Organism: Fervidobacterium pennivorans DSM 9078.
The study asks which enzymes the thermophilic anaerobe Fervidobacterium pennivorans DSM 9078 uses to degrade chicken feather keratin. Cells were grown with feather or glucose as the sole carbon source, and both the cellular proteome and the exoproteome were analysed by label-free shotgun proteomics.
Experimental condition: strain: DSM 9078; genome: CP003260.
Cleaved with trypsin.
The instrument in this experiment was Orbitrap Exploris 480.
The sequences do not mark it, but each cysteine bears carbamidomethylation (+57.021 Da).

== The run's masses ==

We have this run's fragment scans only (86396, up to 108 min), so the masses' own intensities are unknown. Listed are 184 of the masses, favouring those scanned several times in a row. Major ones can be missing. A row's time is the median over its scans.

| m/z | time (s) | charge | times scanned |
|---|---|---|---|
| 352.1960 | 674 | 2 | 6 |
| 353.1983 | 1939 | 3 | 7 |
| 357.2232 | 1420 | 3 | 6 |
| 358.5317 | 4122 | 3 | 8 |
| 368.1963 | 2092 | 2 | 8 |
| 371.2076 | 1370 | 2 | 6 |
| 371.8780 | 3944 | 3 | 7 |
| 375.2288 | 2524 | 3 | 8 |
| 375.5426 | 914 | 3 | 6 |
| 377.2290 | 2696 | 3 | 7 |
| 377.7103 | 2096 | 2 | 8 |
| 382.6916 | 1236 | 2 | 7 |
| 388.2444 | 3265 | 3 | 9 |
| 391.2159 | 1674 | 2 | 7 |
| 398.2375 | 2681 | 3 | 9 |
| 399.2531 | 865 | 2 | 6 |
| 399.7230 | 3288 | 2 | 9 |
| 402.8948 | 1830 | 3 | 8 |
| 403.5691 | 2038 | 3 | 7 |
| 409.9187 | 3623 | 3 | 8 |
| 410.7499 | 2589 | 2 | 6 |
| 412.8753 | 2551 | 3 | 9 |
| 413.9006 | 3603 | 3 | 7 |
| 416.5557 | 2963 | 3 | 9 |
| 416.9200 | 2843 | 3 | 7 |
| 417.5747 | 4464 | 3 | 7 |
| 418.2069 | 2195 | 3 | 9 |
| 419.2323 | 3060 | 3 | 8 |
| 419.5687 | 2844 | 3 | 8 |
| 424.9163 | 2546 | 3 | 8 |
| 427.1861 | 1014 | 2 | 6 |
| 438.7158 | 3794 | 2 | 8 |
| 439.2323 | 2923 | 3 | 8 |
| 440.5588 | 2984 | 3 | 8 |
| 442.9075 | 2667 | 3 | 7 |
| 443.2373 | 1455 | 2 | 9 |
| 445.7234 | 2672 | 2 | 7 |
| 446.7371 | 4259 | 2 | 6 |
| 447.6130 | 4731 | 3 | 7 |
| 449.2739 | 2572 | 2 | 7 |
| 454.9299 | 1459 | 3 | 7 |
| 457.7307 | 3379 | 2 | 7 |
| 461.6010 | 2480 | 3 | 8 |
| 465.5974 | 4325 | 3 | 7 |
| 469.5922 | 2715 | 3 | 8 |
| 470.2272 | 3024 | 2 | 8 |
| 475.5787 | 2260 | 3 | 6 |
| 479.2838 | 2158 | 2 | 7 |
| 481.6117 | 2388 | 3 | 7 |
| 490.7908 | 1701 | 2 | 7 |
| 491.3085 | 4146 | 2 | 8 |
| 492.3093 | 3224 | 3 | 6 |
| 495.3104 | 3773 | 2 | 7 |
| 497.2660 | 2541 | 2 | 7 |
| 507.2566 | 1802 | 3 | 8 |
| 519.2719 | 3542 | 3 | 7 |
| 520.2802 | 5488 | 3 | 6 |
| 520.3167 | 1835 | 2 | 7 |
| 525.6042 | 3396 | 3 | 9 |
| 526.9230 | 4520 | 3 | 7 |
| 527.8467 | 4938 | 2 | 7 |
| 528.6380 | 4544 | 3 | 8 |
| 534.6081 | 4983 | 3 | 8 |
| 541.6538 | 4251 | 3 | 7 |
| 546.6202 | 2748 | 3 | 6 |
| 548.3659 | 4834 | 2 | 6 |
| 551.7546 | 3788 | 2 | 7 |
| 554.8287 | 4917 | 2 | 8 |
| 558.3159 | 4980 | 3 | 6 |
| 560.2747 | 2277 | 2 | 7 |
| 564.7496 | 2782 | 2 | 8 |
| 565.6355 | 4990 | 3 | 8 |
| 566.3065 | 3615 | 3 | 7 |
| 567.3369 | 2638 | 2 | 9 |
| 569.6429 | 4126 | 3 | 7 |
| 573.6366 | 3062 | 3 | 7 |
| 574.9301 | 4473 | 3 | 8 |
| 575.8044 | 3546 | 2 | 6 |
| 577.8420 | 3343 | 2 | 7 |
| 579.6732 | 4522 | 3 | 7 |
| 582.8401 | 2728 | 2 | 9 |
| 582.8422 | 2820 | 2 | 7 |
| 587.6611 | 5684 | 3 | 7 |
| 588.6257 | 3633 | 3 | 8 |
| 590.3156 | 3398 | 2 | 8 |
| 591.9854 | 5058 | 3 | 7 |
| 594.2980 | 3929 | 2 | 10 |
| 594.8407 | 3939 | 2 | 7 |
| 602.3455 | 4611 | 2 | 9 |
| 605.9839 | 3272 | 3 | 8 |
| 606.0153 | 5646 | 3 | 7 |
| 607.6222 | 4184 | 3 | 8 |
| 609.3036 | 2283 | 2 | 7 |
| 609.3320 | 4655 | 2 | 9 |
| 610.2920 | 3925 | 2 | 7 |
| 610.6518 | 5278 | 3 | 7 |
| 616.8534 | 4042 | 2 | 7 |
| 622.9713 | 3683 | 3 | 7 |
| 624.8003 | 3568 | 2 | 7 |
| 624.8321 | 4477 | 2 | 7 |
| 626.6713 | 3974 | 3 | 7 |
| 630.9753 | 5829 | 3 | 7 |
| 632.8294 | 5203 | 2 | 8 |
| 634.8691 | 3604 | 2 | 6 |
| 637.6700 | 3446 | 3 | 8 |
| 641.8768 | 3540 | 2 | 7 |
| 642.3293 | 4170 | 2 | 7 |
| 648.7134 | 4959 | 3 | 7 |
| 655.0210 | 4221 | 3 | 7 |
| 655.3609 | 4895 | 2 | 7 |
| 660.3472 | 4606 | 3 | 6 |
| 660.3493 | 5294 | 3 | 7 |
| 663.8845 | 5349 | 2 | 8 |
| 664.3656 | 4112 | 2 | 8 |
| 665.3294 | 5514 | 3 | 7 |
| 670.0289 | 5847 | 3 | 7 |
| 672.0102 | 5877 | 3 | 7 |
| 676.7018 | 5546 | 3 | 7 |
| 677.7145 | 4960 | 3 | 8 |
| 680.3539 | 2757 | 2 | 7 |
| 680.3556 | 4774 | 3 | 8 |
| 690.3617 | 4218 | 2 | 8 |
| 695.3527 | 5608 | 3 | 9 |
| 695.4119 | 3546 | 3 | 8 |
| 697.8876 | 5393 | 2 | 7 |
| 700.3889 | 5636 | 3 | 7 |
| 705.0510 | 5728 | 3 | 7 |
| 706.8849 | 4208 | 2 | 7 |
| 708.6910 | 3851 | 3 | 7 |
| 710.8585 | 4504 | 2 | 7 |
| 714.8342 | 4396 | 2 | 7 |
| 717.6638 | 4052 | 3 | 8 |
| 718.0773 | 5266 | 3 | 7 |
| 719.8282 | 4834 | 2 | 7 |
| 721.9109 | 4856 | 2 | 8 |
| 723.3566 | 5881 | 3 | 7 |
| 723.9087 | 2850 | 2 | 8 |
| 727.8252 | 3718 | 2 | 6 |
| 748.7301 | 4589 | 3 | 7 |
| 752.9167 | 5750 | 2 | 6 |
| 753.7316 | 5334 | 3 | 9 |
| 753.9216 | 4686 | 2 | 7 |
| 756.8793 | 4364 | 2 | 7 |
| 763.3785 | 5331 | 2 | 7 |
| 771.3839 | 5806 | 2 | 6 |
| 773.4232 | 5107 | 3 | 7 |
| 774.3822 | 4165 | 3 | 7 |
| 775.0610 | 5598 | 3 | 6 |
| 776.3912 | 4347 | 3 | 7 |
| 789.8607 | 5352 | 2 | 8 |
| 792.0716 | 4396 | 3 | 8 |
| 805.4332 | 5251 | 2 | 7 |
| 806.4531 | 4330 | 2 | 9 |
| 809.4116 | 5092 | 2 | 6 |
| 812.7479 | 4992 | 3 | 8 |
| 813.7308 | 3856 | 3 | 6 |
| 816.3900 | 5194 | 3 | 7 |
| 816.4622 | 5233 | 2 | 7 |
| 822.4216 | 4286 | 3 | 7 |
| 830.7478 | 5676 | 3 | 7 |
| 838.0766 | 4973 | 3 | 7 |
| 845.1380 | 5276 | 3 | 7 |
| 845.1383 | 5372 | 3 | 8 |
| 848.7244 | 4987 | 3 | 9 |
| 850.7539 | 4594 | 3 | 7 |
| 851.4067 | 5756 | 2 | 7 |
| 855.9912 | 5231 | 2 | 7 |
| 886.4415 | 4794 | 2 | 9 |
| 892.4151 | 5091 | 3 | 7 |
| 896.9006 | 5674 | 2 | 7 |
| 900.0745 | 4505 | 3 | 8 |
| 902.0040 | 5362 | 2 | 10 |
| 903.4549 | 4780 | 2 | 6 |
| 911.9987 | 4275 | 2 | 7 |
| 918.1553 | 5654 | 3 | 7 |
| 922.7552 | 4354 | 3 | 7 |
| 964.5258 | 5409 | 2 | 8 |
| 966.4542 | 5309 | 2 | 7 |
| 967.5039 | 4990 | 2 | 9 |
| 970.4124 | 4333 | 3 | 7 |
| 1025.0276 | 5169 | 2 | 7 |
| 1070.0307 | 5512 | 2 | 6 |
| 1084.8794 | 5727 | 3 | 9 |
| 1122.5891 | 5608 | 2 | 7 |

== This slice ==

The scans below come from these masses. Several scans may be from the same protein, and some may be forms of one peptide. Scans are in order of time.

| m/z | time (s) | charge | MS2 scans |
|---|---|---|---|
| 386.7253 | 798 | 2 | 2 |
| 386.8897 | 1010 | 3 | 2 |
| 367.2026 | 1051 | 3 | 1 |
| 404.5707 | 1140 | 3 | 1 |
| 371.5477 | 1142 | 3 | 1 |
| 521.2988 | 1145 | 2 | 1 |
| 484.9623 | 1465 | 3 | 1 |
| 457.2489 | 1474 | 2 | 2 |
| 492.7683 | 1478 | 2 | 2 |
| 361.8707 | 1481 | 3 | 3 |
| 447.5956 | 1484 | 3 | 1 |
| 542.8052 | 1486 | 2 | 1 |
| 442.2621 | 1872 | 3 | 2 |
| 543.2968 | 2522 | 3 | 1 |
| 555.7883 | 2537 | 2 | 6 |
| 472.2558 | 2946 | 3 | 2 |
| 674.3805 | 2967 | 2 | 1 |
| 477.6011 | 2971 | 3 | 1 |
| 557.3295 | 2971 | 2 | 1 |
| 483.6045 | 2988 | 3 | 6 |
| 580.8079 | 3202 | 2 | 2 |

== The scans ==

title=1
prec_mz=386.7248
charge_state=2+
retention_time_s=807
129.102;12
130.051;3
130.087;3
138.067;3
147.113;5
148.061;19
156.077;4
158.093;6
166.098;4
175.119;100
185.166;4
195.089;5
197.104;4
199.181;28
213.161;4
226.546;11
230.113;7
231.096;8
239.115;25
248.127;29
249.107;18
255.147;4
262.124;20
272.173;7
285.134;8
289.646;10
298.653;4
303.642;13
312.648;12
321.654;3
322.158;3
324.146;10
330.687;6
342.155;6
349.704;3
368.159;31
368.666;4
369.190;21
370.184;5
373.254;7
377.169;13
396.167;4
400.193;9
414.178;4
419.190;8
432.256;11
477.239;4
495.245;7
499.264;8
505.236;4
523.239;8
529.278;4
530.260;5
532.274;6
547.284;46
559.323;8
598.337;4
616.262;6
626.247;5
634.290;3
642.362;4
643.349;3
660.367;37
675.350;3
Proposed sequence: RGLDGVR - 75%; alternatively other - 25%
Assignments:
158.093: y1-NH3+
175.119: y1+
197.104: b2-NH3+
499.264: b5+
559.323: y5+
598.337: b6+

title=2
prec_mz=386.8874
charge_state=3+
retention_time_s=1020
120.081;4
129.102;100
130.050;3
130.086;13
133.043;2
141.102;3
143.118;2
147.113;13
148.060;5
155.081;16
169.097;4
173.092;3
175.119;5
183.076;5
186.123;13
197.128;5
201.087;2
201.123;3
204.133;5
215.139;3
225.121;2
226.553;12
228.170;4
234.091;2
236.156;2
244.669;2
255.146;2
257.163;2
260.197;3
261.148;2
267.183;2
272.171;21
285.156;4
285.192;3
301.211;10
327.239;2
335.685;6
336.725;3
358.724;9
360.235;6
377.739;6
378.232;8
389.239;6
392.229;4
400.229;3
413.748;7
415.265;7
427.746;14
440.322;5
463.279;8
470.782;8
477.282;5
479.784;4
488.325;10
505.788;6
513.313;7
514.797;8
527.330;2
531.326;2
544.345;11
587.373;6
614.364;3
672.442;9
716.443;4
Proposed sequence: EAEIDIKGRK - 99%
Assignments:
129.102: y1-H2O+
130.086: y1-NH3+
147.113: y1+
173.092: a2+
183.076: b2-H2O+
201.087: b2+
236.156: y4-NH3++
244.669: y4++
301.211: y5++
358.724: y6++
360.235: y3+
415.265: y7++
470.782: y8-H2O++
479.784: y8++
488.325: y4+
716.443: y6+

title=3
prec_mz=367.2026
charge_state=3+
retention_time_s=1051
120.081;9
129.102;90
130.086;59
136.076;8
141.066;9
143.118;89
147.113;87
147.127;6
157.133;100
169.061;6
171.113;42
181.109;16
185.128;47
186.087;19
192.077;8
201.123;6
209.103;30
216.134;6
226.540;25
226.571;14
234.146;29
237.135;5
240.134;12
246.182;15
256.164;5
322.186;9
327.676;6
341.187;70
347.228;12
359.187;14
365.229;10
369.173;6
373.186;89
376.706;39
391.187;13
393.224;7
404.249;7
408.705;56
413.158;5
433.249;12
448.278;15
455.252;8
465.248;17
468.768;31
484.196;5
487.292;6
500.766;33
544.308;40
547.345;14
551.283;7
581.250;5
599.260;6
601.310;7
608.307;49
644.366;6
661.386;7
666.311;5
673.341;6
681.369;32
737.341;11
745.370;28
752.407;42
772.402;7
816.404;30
Proposed sequence: VAIAHGM[Oxidation]ASVK - 99%
Assignments:
129.102: y1-H2O+
130.086: y1-NH3+
143.118: a2+
147.113: y1+
157.133: int. AI-CO
171.113: b2+
181.109: int. AH-CO
185.128: int. AI
209.103: int. AH
246.182: y2+
256.164: int. AIA
322.186: int. IAH
341.187: y7-CH4SO++
373.186: y7++
376.706: y8-CH4SO++
393.224: int. AIAH
404.249: y4+
408.705: y8++
413.158: int. AHGM[Oxidation]
433.249: y9-CH4SO++
465.248: y9++
468.768: y10-CH4SO++
500.766: y10++
544.308: y6-CH4SO+
551.283: y5+
608.307: y6+
681.369: y7-CH4SO+
745.370: y7+
752.407: y8-CH4SO+
816.404: y8+

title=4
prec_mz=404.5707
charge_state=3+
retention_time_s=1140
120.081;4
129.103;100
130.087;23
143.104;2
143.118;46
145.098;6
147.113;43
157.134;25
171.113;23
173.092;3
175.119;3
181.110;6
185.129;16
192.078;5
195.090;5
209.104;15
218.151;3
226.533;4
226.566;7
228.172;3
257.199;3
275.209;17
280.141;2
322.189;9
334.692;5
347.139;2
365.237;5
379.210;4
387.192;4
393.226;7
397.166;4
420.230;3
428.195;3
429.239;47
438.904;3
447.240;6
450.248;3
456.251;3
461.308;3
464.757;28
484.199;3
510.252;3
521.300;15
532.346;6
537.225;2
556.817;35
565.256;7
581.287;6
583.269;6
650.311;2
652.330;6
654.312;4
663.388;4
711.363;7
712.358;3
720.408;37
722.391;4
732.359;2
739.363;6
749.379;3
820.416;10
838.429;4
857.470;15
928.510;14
Against scan 3, the neutral mass is about 112.10 Da heavier. Recurring here: that scan's b2+ and y1+. Shifted by that mass, divided by the ion's charge: that scan's y5+ to 663.388 (y6+ here), y6+ to 720.408 (y7+ here), y7+ to 857.470 (y8+ here), y7++ to 429.239 (y8++ here), y8+ to 928.510 (y9+ here).
Proposed sequence: VAIAHGMASVKK - 99%
Assignments:
129.103: y1-H2O+
130.087: y1-NH3+
143.118: a2+
147.113: y1+
157.134: int. AI-CO
171.113: b2+
181.110: int. AH-CO
185.129: int. AI
195.090: int. HG
209.104: int. AH
228.172: int. VK
257.199: y2-H2O+
275.209: y2+
322.189: int. IAH
347.139: int. GMAS
379.210: int. IAHG
393.226: int. AIAH
397.166: int. AHGM
420.230: y8-H2O++
429.239: y8++
461.308: y4+
464.757: y9++
521.300: y10++
532.346: y5+
556.817: y11++
663.388: y6+
720.408: y7+
820.416: b9-H2O+
838.429: b9+
857.470: y8+
928.510: y9+

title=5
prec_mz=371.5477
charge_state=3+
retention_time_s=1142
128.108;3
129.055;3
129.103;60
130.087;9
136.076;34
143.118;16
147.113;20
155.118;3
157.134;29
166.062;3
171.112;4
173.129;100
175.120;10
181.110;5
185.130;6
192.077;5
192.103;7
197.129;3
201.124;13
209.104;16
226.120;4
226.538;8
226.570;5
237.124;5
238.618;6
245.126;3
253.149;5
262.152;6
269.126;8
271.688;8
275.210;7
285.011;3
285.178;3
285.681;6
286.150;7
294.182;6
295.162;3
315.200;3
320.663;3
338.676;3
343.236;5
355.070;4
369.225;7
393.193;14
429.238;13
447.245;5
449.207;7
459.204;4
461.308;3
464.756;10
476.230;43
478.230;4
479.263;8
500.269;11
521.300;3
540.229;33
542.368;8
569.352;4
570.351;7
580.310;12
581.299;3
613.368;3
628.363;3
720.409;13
Compared with scan 4, this peptide measures about 99.07 Da lighter. Recurring here: that scan's y1+, y2+, y4+, y7+, y8++, y9++ and y10++.
Proposed sequence: AIAHGMASVKK - 99%
Assignments:
129.103: y1-H2O+
130.087: y1-NH3+
147.113: y1+
157.134: a2+
185.130: b2+
275.210: y2+
429.238: y8++
461.308: y4+
464.756: y9++
521.300: y10++
720.409: y7+

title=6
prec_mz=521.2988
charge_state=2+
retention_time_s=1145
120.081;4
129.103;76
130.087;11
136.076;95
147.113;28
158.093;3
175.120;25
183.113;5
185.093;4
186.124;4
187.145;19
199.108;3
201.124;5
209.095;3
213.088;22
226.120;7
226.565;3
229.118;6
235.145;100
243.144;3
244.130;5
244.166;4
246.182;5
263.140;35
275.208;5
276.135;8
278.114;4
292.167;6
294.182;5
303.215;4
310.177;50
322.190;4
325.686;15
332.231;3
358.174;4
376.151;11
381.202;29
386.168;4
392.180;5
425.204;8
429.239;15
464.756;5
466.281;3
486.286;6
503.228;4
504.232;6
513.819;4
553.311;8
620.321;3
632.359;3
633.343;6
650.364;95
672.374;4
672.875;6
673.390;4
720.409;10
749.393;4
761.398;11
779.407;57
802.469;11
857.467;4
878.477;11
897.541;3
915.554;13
Compared with scan 5, the neutral mass is about 71.04 Da lighter. The peaks in common include scan 5's y1+, y2+, y7+, y8++ and y9++.
Proposed sequence: IAHGMASVKK - 70%; alternatively other - 30%
Assignments:
129.103: y1-H2O+
130.087: y1-NH3+
147.113: y1+
275.208: y2+
322.190: b3+
429.239: y8++
464.756: y9++
720.409: y7+
857.467: y8+

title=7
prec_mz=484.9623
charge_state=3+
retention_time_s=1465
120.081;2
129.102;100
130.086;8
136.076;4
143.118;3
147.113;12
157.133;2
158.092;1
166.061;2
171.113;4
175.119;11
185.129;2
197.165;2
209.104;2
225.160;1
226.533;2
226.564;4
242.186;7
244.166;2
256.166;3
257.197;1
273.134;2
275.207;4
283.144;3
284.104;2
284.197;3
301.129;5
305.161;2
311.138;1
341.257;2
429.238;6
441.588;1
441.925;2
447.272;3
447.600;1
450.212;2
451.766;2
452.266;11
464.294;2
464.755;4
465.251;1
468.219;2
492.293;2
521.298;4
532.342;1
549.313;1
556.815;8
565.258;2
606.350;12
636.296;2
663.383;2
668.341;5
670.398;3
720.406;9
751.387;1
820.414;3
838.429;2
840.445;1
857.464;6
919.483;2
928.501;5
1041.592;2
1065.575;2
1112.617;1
Compared with scan 4, the neutral mass is about 241.17 Da heavier. The peaks in common include that scan's y6+, y7+, y8+, y8++, y9+, y9++, y10++ and y11++.
Proposed sequence: LKVAIAHGMASVKK - 99%
Assignments:
129.102: y1-H2O+
130.086: y1-NH3+
147.113: y1+
225.160: b2-NH3+
242.186: b2+
256.166: int. AIA
257.197: y2-H2O+
275.207: y2+
284.197: int. VAI
341.257: b3+
429.238: y8++
452.266: b9-H2O++
464.755: y9++
521.298: y10++
532.342: y5+
556.815: y11++
606.350: y12++
663.383: y6+
670.398: y13++
720.406: y7+
840.445: y8-NH3+
857.464: y8+
928.501: y9+
1041.592: y10+
1112.617: y11+

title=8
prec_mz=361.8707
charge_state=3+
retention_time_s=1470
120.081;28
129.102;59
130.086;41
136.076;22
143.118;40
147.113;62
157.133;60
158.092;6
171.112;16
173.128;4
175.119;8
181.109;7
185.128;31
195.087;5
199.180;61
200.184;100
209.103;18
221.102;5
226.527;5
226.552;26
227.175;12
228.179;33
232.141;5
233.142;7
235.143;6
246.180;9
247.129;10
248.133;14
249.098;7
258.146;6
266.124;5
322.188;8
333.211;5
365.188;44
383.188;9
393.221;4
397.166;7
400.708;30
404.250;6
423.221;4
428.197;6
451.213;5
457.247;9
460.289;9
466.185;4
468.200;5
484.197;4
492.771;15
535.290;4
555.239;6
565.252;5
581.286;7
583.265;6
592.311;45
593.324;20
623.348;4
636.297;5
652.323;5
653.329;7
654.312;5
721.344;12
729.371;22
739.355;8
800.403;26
Compared with scan 3, the neutral mass is about 16.00 Da lighter. Recurring here: that scan's b2+, y1+, y2+ and y4+. Moved by the same mass, divided by the ion's charge: that scan's y5+ to 535.290, y6+ to 592.311, y7+ to 729.371, y7++ to 365.188, y8+ to 800.403.
Proposed sequence: VAIAHGMASVK - 99%
Assignments:
129.102: y1-H2O+
130.086: y1-NH3+
143.118: a2+
147.113: y1+
171.112: b2+
246.180: y2+
258.146: int. ASV
266.124: int. AHG
322.188: int. IAH
333.211: y3+
365.188: y7++
393.221: int. AIAH
397.166: int. AHGM
400.708: y8++
404.250: y4+
457.247: y9++
492.771: y10++
535.290: y5+
592.311: y6+
729.371: y7+
800.403: y8+

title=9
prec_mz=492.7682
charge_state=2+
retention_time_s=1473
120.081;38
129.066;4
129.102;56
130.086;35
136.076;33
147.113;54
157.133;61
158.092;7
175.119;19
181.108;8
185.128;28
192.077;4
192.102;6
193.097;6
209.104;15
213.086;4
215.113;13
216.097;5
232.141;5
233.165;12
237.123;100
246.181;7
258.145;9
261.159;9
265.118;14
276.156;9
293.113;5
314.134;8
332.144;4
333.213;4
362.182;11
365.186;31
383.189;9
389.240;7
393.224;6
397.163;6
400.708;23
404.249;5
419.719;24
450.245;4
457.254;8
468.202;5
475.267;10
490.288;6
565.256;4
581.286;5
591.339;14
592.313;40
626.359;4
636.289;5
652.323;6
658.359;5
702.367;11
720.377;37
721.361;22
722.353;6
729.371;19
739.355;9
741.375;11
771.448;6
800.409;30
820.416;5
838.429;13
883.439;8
Against scan 8, the neutral mass is about 99.07 Da lighter. Shared peaks include that scan's y3+, y4+, y6+, y7+, y7++, y8+, y8++ and y9++.
Proposed sequence: AIAHGMASVK - 99%
Assignments:
129.102: y1-H2O+
130.086: y1-NH3+
147.113: y1+
157.133: a2+
181.108: int. AH-CO
185.128: b2+
209.104: int. AH
246.181: y2+
258.145: int. ASV
333.213: y3+
365.186: y7++
393.224: b4+
397.163: int. AHGM
400.708: y8++
404.249: y4+
419.719: b9++
450.245: b5+
457.254: y9++
581.286: b6+
592.313: y6+
652.323: b7+
729.371: y7+
739.355: b8+
800.409: y8+
820.416: b9-H2O+
838.429: b9+

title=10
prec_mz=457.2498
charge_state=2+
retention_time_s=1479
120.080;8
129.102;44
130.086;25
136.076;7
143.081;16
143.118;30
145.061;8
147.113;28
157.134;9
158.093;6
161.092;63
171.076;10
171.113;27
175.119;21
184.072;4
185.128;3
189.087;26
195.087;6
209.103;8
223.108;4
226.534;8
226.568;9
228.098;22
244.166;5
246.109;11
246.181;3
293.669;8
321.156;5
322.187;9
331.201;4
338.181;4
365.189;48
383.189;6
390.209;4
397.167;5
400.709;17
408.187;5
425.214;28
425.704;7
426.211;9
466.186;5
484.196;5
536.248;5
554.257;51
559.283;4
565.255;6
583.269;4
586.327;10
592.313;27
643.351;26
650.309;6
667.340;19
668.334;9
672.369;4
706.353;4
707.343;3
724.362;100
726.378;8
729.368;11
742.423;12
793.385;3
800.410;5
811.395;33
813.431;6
Relative to scan 9, the neutral mass is about 71.04 Da lighter. Shared peaks include that scan's y1+, y2+, y6+, y7+, y7++, y8+ and y8++. Moved by the same mass: scan 9's b4+ to 322.187 (b3+ here).
Proposed sequence: IAHGMASVK - 98%
Assignments:
129.102: y1-H2O+
130.086: y1-NH3+
147.113: y1+
157.134: a2+
185.128: b2+
246.181: y2+
322.187: b3+
365.189: y7++
397.167: int. AHGM
400.709: y8++
592.313: y6+
650.309: b7-H2O+
729.368: y7+
800.410: y8+

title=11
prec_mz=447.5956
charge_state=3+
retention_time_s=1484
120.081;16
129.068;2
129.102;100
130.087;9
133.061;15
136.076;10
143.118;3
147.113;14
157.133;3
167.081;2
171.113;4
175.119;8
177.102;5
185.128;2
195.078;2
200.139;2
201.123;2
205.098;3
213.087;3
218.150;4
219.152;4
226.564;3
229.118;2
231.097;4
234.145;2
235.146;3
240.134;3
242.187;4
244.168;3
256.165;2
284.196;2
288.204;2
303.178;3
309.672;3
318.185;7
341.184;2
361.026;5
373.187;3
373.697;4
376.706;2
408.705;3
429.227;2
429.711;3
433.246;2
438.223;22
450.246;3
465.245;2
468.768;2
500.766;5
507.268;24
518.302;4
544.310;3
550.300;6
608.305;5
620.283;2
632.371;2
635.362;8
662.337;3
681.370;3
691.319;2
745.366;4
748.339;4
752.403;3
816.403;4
Against scan 3, the neutral mass is about 241.18 Da heavier. Recurring here: that scan's y1+, y6+, y7+, y7++, y8+, y8++, y9++ and y10++.
Proposed sequence: LKVAIAHGM[Oxidation]ASVK - 90%
Assignments:
129.102: y1-H2O+
130.087: y1-NH3+
147.113: y1+
242.187: b2+
373.187: y7++
376.706: y8-CH4SO++
408.705: y8++
433.246: y9-CH4SO++
465.245: y9++
468.768: y10-CH4SO++
500.766: y10++
518.302: y11-CH4SO++
544.310: y6-CH4SO+
550.300: y11++
608.305: y6+
681.370: y7-CH4SO+
745.366: y7+
752.403: y8-CH4SO+
816.403: y8+

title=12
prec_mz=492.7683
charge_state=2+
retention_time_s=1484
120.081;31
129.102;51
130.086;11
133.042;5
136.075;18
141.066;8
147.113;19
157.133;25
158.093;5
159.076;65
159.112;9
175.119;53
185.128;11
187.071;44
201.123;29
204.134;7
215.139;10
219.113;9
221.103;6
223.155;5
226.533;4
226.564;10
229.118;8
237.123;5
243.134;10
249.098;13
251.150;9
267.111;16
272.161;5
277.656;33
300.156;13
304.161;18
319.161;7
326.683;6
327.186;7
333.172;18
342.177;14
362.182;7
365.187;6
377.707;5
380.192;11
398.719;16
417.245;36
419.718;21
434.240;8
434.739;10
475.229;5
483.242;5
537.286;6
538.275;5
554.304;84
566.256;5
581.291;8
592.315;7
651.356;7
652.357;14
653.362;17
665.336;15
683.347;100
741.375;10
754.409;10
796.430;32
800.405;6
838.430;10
Same precursor as scan 9 and at about the same time. The peaks in common include scan 9's b2+, b6+, b9+, b9++, y1+, y6+, y7++ and y8+.
Proposed sequence: AIAHGMASVK - 65%; alternatively other - 35%
Assignments:
129.102: y1-H2O+
130.086: y1-NH3+
147.113: y1+
157.133: a2+
185.128: b2+
365.187: y7++
419.718: b9++
581.291: b6+
592.315: y6+
800.405: y8+
838.430: b9+

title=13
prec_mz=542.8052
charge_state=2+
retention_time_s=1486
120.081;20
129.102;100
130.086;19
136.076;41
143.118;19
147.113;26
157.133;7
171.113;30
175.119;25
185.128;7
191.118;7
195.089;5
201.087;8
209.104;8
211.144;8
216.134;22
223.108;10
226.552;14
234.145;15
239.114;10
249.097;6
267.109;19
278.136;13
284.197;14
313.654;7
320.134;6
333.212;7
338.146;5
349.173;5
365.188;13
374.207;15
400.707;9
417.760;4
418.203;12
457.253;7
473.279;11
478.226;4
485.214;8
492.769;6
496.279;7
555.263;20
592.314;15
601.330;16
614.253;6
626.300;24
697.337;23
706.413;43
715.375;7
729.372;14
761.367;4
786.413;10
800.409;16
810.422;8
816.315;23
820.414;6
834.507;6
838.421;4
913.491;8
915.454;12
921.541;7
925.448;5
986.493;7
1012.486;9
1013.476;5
Proposed sequence: VAIAHGMASVK with an M+1 precursor - 99%
Assignments:
129.102: y1-H2O+
130.086: y1-NH3+
143.118: a2+
147.113: y1+
171.113: b2+
284.197: b3+
333.212: y3+
365.188: y7++
400.707: y8++
457.253: y9++
492.769: y10++
592.314: y6+
729.372: y7+
800.409: y8+
820.414: b9-H2O+
838.421: b9+
913.491: y9+

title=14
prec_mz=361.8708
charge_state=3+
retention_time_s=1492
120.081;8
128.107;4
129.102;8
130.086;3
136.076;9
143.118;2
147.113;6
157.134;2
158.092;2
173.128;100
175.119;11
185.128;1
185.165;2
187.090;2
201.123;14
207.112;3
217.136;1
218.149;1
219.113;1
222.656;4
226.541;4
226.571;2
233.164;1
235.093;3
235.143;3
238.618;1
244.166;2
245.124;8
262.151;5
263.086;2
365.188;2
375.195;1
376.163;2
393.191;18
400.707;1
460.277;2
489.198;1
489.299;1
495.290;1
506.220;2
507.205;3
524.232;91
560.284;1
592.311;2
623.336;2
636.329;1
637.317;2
Same precursor as scan 8 and at about the same time. Shared peaks include that scan's y1+, y6+, y7++ and y8++.
Proposed sequence: VAIAHGMASVK - 90%
Assignments:
129.102: y1-H2O+
130.086: y1-NH3+
143.118: a2+
147.113: y1+
365.188: y7++
400.707: y8++
592.311: y6+

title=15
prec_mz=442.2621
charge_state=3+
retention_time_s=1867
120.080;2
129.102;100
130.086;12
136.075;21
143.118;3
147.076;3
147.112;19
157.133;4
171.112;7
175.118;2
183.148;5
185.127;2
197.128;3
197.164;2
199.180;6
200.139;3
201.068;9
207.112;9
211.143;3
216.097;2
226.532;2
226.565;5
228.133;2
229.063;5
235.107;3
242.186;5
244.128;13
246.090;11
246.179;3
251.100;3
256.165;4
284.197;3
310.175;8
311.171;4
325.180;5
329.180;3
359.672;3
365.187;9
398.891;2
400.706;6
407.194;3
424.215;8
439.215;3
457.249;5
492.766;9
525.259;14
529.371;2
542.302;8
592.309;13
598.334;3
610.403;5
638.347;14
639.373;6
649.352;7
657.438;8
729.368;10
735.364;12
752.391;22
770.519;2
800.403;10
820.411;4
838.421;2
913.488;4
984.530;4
Against scan 11, the neutral mass is about 16.00 Da lighter. Recurring here: that scan's b2+ and y1+. Moved by the same mass, divided by the ion's charge: that scan's y6+ to 592.309, y7+ to 729.368, y7++ to 365.187, y8+ to 800.403, y8++ to 400.706.
Proposed sequence: LKVAIAHGMASVK - 99%
Assignments:
129.102: y1-H2O+
130.086: y1-NH3+
147.112: y1+
242.186: b2+
246.179: y2+
256.165: int. AIA
284.197: int. VAI
365.187: y7++
400.706: y8++
457.249: y9++
492.766: y10++
542.302: y11++
592.309: y6+
729.368: y7+
800.403: y8+
913.488: y9+
984.530: y10+

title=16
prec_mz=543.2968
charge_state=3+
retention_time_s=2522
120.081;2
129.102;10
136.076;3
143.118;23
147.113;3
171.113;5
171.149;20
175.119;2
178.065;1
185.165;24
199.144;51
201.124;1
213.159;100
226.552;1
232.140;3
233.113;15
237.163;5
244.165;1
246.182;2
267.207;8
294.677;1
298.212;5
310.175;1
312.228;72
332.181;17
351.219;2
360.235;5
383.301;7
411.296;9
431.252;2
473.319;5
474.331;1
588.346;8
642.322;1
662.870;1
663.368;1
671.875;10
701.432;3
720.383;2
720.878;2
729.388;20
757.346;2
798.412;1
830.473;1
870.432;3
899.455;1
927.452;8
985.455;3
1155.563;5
Proposed sequence: GLDGVREAEIDIKGR - 99%
Assignments:
143.118: a2+
171.113: b2+
175.119: y1+
232.140: y2+
237.163: y4++
294.677: y5++
351.219: y6++
360.235: y3+
473.319: y4+
588.346: y5+
662.870: y12-H2O++
663.368: y12-NH3++
671.875: y12++
701.432: y6+
720.383: y13-H2O++
720.878: y13-NH3++
729.388: y13++
798.412: b8+
830.473: y7+
899.455: a9+
927.452: b9+
1155.563: b11+

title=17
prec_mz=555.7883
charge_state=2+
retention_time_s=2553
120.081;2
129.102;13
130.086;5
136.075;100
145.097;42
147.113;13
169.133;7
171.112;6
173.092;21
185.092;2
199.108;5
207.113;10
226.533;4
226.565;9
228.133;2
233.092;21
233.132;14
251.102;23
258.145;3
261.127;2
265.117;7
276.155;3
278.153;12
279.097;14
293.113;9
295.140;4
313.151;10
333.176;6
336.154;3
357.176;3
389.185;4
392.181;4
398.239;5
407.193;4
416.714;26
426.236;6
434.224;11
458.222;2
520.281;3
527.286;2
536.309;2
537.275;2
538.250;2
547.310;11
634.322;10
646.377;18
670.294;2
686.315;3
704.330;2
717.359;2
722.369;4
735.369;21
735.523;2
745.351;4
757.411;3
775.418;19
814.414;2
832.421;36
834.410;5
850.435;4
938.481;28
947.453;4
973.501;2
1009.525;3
Proposed sequence: TAYEVLTGEK - 99%
Assignments:
129.102: y1-H2O+
130.086: y1-NH3+
136.075: immonium Y
145.097: a2+
147.113: y1+
173.092: b2+
258.145: y2-H2O+
265.117: int. YE-CO
276.155: y2+
293.113: int. YE
333.176: y3+
336.154: b3+
392.181: int. YEV
434.224: y4+
547.310: y5+
646.377: y6+
757.411: y7-H2O+
775.418: y7+
938.481: y8+
1009.525: y9+
Probable second peptide in the scan: YDPTNIEMK, 2+, precursor 555.76. Ions: y2+ 278.153, b2+ 279.097, y3+ 407.193, y4+ 520.281, y5+ 634.322, y6+ 735.369, y7+ 832.421, y8+ 947.453

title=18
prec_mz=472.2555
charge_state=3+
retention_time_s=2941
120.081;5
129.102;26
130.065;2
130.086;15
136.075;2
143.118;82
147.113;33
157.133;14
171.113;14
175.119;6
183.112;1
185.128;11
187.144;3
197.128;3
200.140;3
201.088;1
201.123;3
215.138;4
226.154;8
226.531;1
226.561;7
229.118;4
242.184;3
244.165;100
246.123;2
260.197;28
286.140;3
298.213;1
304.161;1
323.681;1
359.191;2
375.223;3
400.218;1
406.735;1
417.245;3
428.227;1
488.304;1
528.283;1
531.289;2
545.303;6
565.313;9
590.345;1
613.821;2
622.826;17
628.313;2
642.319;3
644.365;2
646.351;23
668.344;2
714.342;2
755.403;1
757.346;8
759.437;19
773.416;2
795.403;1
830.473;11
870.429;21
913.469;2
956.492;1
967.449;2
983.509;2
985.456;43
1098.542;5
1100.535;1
Compared with scan 16, this peptide measures about 213.12 Da lighter. Recurring here: that scan's b2+. Moved by the same mass, divided by the ion's charge: that scan's y3+ to 147.113 (y1+ here), y4+ to 260.197 (y2+ here), y5+ to 375.223 (y3+ here), y6+ to 488.304 (y4+ here), y12++ to 565.313 (y10++ here).
Proposed sequence: GLDGVREAEIDIK - 90%
Assignments:
129.102: y1-H2O+
130.086: y1-NH3+
143.118: a2+
147.113: y1+
171.113: b2+
242.184: y2-H2O+
260.197: y2+
286.140: b3+
375.223: y3+
428.227: int. DGVR
488.304: y4+
565.313: y10++
613.821: y11-H2O++
622.826: y11++
Probable second peptide in the scan: LAITQLER, 2+, precursor 472.28. Ions: y1+ 175.119, b2+ 185.128, b3+ 298.213, y2+ 304.161, y3+ 417.245, y4+ 545.303, y5+ 646.351, y6+ 759.437, y7+ 830.473

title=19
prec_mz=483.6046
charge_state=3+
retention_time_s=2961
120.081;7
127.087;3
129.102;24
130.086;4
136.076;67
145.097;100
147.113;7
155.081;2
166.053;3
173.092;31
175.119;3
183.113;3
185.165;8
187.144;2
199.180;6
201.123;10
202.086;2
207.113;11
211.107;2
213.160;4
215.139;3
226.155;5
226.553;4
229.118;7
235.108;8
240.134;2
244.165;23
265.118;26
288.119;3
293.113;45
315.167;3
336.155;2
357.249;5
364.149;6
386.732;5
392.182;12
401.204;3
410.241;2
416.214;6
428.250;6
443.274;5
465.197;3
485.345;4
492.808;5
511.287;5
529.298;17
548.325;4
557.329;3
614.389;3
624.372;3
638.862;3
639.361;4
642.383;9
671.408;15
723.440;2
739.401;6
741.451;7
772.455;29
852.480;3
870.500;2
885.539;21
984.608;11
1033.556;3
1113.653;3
Against scan 17, the neutral mass is about 338.23 Da heavier. Recurring here: scan 17's b2+, b3+ and y1+. Moved by the same mass: scan 17's y2+ to 614.389 (y5+ here), y3+ to 671.408 (y6+ here), y4+ to 772.455 (y7+ here), y5+ to 885.539 (y8+ here), y6+ to 984.608 (y9+ here).
Proposed sequence: TAYEVLTGEKLPK - 99%
Assignments:
129.102: y1-H2O+
130.086: y1-NH3+
136.076: immonium Y
145.097: a2+
147.113: y1+
155.081: b2-H2O+
173.092: b2+
185.165: int. VL-CO
187.144: int. LT-CO
201.123: int. EV-CO
207.113: int. AY-CO
211.107: int. EV-H2O
213.160: int. VL
215.139: int. LT
226.155: y2-H2O+
229.118: int. EV
235.108: int. AY
244.165: y2+
265.118: int. YE-CO
288.119: int. TGE
293.113: int. YE
315.167: int. GEK
336.155: b3+
357.249: y3+
364.149: int. AYE
386.732: y7++
392.182: int. YEV
401.204: int. LTGE
416.214: int. TGEK
428.250: int. GEKL
443.274: y8++
465.197: b4+
485.345: y4+
492.808: y9++
548.325: y10-H2O++
557.329: y10++
614.389: y5+
638.862: y11++
639.361: y11++ isotope
671.408: y6+
772.455: y7+
885.539: y8+
984.608: y9+
1113.653: y10+

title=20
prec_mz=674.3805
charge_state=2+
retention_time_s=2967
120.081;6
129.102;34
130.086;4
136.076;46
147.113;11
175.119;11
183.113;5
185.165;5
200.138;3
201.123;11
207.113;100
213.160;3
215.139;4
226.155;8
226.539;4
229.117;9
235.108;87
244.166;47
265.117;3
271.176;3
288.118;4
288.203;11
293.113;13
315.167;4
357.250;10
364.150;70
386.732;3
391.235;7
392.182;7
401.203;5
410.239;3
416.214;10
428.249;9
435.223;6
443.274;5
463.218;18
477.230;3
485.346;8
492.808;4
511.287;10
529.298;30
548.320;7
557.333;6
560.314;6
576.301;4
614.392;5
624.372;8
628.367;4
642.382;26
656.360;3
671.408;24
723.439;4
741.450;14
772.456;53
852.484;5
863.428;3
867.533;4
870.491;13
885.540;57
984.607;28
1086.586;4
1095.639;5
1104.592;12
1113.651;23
Relative to scan 19, the neutral mass is about 101.05 Da lighter. Shared peaks include that scan's y7+, y7++, y8+, y8++, y9+, y9++, y10+ and y10++. Moved by the same mass: that scan's b3+ to 235.108 (b2+ here), b4+ to 364.150 (b3+ here).
Proposed sequence: AYEVLTGEKLPK - 99%
Assignments:
129.102: y1-H2O+
130.086: y1-NH3+
136.076: immonium Y
147.113: y1+
185.165: int. VL-CO
201.123: int. EV-CO
207.113: a2+
213.160: int. VL
215.139: int. LT
226.155: y2-H2O+
229.117: int. EV
235.108: b2+
244.166: y2+
265.117: int. YE-CO
288.118: int. TGE
293.113: int. YE
315.167: int. GEK
357.250: y3+
364.150: b3+
386.732: y7++
392.182: int. YEV
401.203: int. LTGE
416.214: int. TGEK
428.249: int. GEKL
435.223: a4+
443.274: y8++
463.218: b4+
485.346: y4+
492.808: y9++
548.320: y10-H2O++
557.333: y10++
576.301: b5+
614.392: y5+
671.408: y6+
772.456: y7+
867.533: y8-H2O+
885.540: y8+
984.607: y9+
1086.586: b10-H2O+
1095.639: y10-H2O+
1104.592: b10+
1113.651: y10+

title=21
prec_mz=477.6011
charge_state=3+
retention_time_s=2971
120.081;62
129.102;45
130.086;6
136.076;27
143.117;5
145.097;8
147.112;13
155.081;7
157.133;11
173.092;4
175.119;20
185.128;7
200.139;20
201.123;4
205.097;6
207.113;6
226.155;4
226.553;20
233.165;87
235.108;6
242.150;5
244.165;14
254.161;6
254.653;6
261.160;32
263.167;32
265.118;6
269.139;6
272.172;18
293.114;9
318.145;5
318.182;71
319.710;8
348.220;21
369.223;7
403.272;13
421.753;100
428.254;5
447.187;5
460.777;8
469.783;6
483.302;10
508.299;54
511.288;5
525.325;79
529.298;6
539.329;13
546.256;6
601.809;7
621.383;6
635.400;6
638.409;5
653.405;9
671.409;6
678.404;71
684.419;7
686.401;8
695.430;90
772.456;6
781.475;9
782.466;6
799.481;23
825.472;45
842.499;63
Proposed sequence: T[Dehydrated]AYEVLTGEKLPK - 20%; alternatively TAYE[Dehydrated]VLTGEKLPK - 15%; alternatively other - 65%
Assignments (top candidate):
129.102: y1-H2O+
130.086: y1-NH3+
136.076: immonium Y
147.112: y1+
155.081: b2+
226.155: y2-H2O+
244.165: y2+
318.145: b3+
447.187: b4+
546.256: b5+
671.409: y6+
772.456: y7+

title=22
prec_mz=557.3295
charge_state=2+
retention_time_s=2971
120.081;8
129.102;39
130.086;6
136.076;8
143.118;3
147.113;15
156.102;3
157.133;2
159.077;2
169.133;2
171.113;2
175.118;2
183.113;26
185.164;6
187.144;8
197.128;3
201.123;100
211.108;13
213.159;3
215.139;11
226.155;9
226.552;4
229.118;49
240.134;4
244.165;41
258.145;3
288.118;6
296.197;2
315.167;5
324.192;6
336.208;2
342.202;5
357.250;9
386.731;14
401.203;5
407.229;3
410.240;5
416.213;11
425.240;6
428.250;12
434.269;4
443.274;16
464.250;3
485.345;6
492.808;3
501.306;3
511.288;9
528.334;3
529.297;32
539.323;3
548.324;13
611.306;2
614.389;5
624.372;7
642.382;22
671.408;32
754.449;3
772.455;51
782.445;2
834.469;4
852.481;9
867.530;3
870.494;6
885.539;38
Relative to scan 20, this peptide measures about 234.10 Da lighter. Recurring here: that scan's y4+, y5+, y6+, y7+, y7++, y8+, y8++ and y9++. Moved by the same mass: that scan's b4+ to 229.118 (b2+ here), b5+ to 342.202 (b3+ here), b10+ to 870.494 (b8+ here).
Proposed sequence: EVLTGEKLPK - 99%
Assignments:
129.102: y1-H2O+
130.086: y1-NH3+
147.113: y1+
159.077: int. TG
185.164: int. VL-CO
187.144: int. LT-CO
197.128: int. LT-H2O
201.123: a2+
211.108: b2-H2O+
213.159: int. VL
215.139: int. LT
226.155: y2-H2O+
229.118: b2+
240.134: int. EK-H2O
244.165: y2+
258.145: int. EK
288.118: int. TGE
315.167: int. GEK
324.192: b3-H2O+
336.208: y6++
342.202: b3+
357.250: y3+
386.731: y7++
401.203: int. LTGE
416.213: int. TGEK
425.240: b4-H2O+
428.250: int. GEKL
434.269: y8-H2O++
443.274: y8++
485.345: y4+
492.808: y9++
548.324: p-H2O++
611.306: b6-H2O+
614.389: y5+
671.408: y6+
754.449: y7-H2O+
772.455: y7+
852.481: b8-H2O+
867.530: y8-H2O+
870.494: b8+
885.539: y8+

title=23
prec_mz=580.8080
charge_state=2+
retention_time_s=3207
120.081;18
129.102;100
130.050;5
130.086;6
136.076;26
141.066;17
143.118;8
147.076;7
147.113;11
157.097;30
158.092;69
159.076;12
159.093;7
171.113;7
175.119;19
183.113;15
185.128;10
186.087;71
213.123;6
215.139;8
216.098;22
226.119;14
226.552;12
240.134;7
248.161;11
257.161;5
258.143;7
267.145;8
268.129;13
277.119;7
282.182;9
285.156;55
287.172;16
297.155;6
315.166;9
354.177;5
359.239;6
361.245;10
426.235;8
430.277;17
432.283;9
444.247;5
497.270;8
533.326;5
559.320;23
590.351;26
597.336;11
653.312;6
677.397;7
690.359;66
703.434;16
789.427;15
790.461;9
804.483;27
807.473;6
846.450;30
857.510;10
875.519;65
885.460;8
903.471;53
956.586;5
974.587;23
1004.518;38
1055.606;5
Proposed sequence: GVTGGVMEAALR - 99%
Assignments:
129.102: a2+
141.066: int. TG-H2O
157.097: b2+
158.092: y1-NH3+
159.076: int. TG
159.093: y1-NH3+ isotope
175.119: y1+
185.128: int. AL
216.098: int. TGG
240.134: b3-H2O+
258.143: b3+
287.172: a4+
297.155: b4-H2O+
315.166: b4+
354.177: b5-H2O+
359.239: y3+
430.277: y4+
559.320: y5+
690.359: y6+
789.427: y7+
846.450: y8+
885.460: y9-H2O+
903.471: y9+
1004.518: y10+

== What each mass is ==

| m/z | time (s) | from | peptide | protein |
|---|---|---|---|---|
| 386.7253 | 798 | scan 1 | RGLDGVR (uncertain) | Hydrogenase, Fe-only (H9UA90), if the peptide is right |
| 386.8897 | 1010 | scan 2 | EAEIDIKGRK | Hydrogenase, Fe-only (H9UA90) |
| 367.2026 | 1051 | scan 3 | VAIAHGM[Oxidation]ASVK | Hydrogenase, Fe-only (H9UA90) |
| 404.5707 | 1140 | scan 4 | VAIAHGMASVKK | Hydrogenase, Fe-only (H9UA90) |
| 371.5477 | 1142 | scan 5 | AIAHGMASVKK | Hydrogenase, Fe-only (H9UA90) |
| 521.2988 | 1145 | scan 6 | IAHGMASVKK (uncertain) | Hydrogenase, Fe-only (H9UA90), if the peptide is right |
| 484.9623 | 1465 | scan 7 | LKVAIAHGMASVKK | Hydrogenase, Fe-only (H9UA90) |
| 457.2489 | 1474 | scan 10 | IAHGMASVK | Hydrogenase, Fe-only (H9UA90) |
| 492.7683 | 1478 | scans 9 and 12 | AIAHGMASVK | Hydrogenase, Fe-only (H9UA90) |
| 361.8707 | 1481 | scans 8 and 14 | VAIAHGMASVK | Hydrogenase, Fe-only (H9UA90) |
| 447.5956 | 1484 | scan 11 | LKVAIAHGM[Oxidation]ASVK | Hydrogenase, Fe-only (H9UA90) |
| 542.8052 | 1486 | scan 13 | VAIAHGMASVK with an M+1 precursor | Hydrogenase, Fe-only (H9UA90) |
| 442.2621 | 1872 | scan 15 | LKVAIAHGMASVK | Hydrogenase, Fe-only (H9UA90) |
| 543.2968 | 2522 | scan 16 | GLDGVREAEIDIKGR | Hydrogenase, Fe-only (H9UA90) |
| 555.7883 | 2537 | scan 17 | TAYEVLTGEK | Hydrogenase, Fe-only (H9UA90) |
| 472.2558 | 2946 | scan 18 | GLDGVREAEIDIK | Hydrogenase, Fe-only (H9UA90) |
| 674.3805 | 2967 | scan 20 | AYEVLTGEKLPK | Hydrogenase, Fe-only (H9UA90) |
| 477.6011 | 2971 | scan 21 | T[Dehydrated]AYEVLTGEKLPK (only a guess) | Hydrogenase, Fe-only (H9UA90), if the peptide is right |
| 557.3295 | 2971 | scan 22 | EVLTGEKLPK | Hydrogenase, Fe-only (H9UA90) |
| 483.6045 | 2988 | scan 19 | TAYEVLTGEKLPK | Hydrogenase, Fe-only (H9UA90) |
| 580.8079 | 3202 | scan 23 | GVTGGVMEAALR | Hydrogenase, Fe-only (H9UA90) |

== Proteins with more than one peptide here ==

- Scans 2, 3, 4, 5, 7, 8, 9, 10, 11, 13, 14, 15, 16, 17, 18, 19, 20, 22 and 23: 15 peptides of Hydrogenase, Fe-only (Ferpe_0292, H9UA90). These scans cover residues 419-443 and 451-480 of its 588 residues. Scans 1, 6, 12 and 21 may belong here too.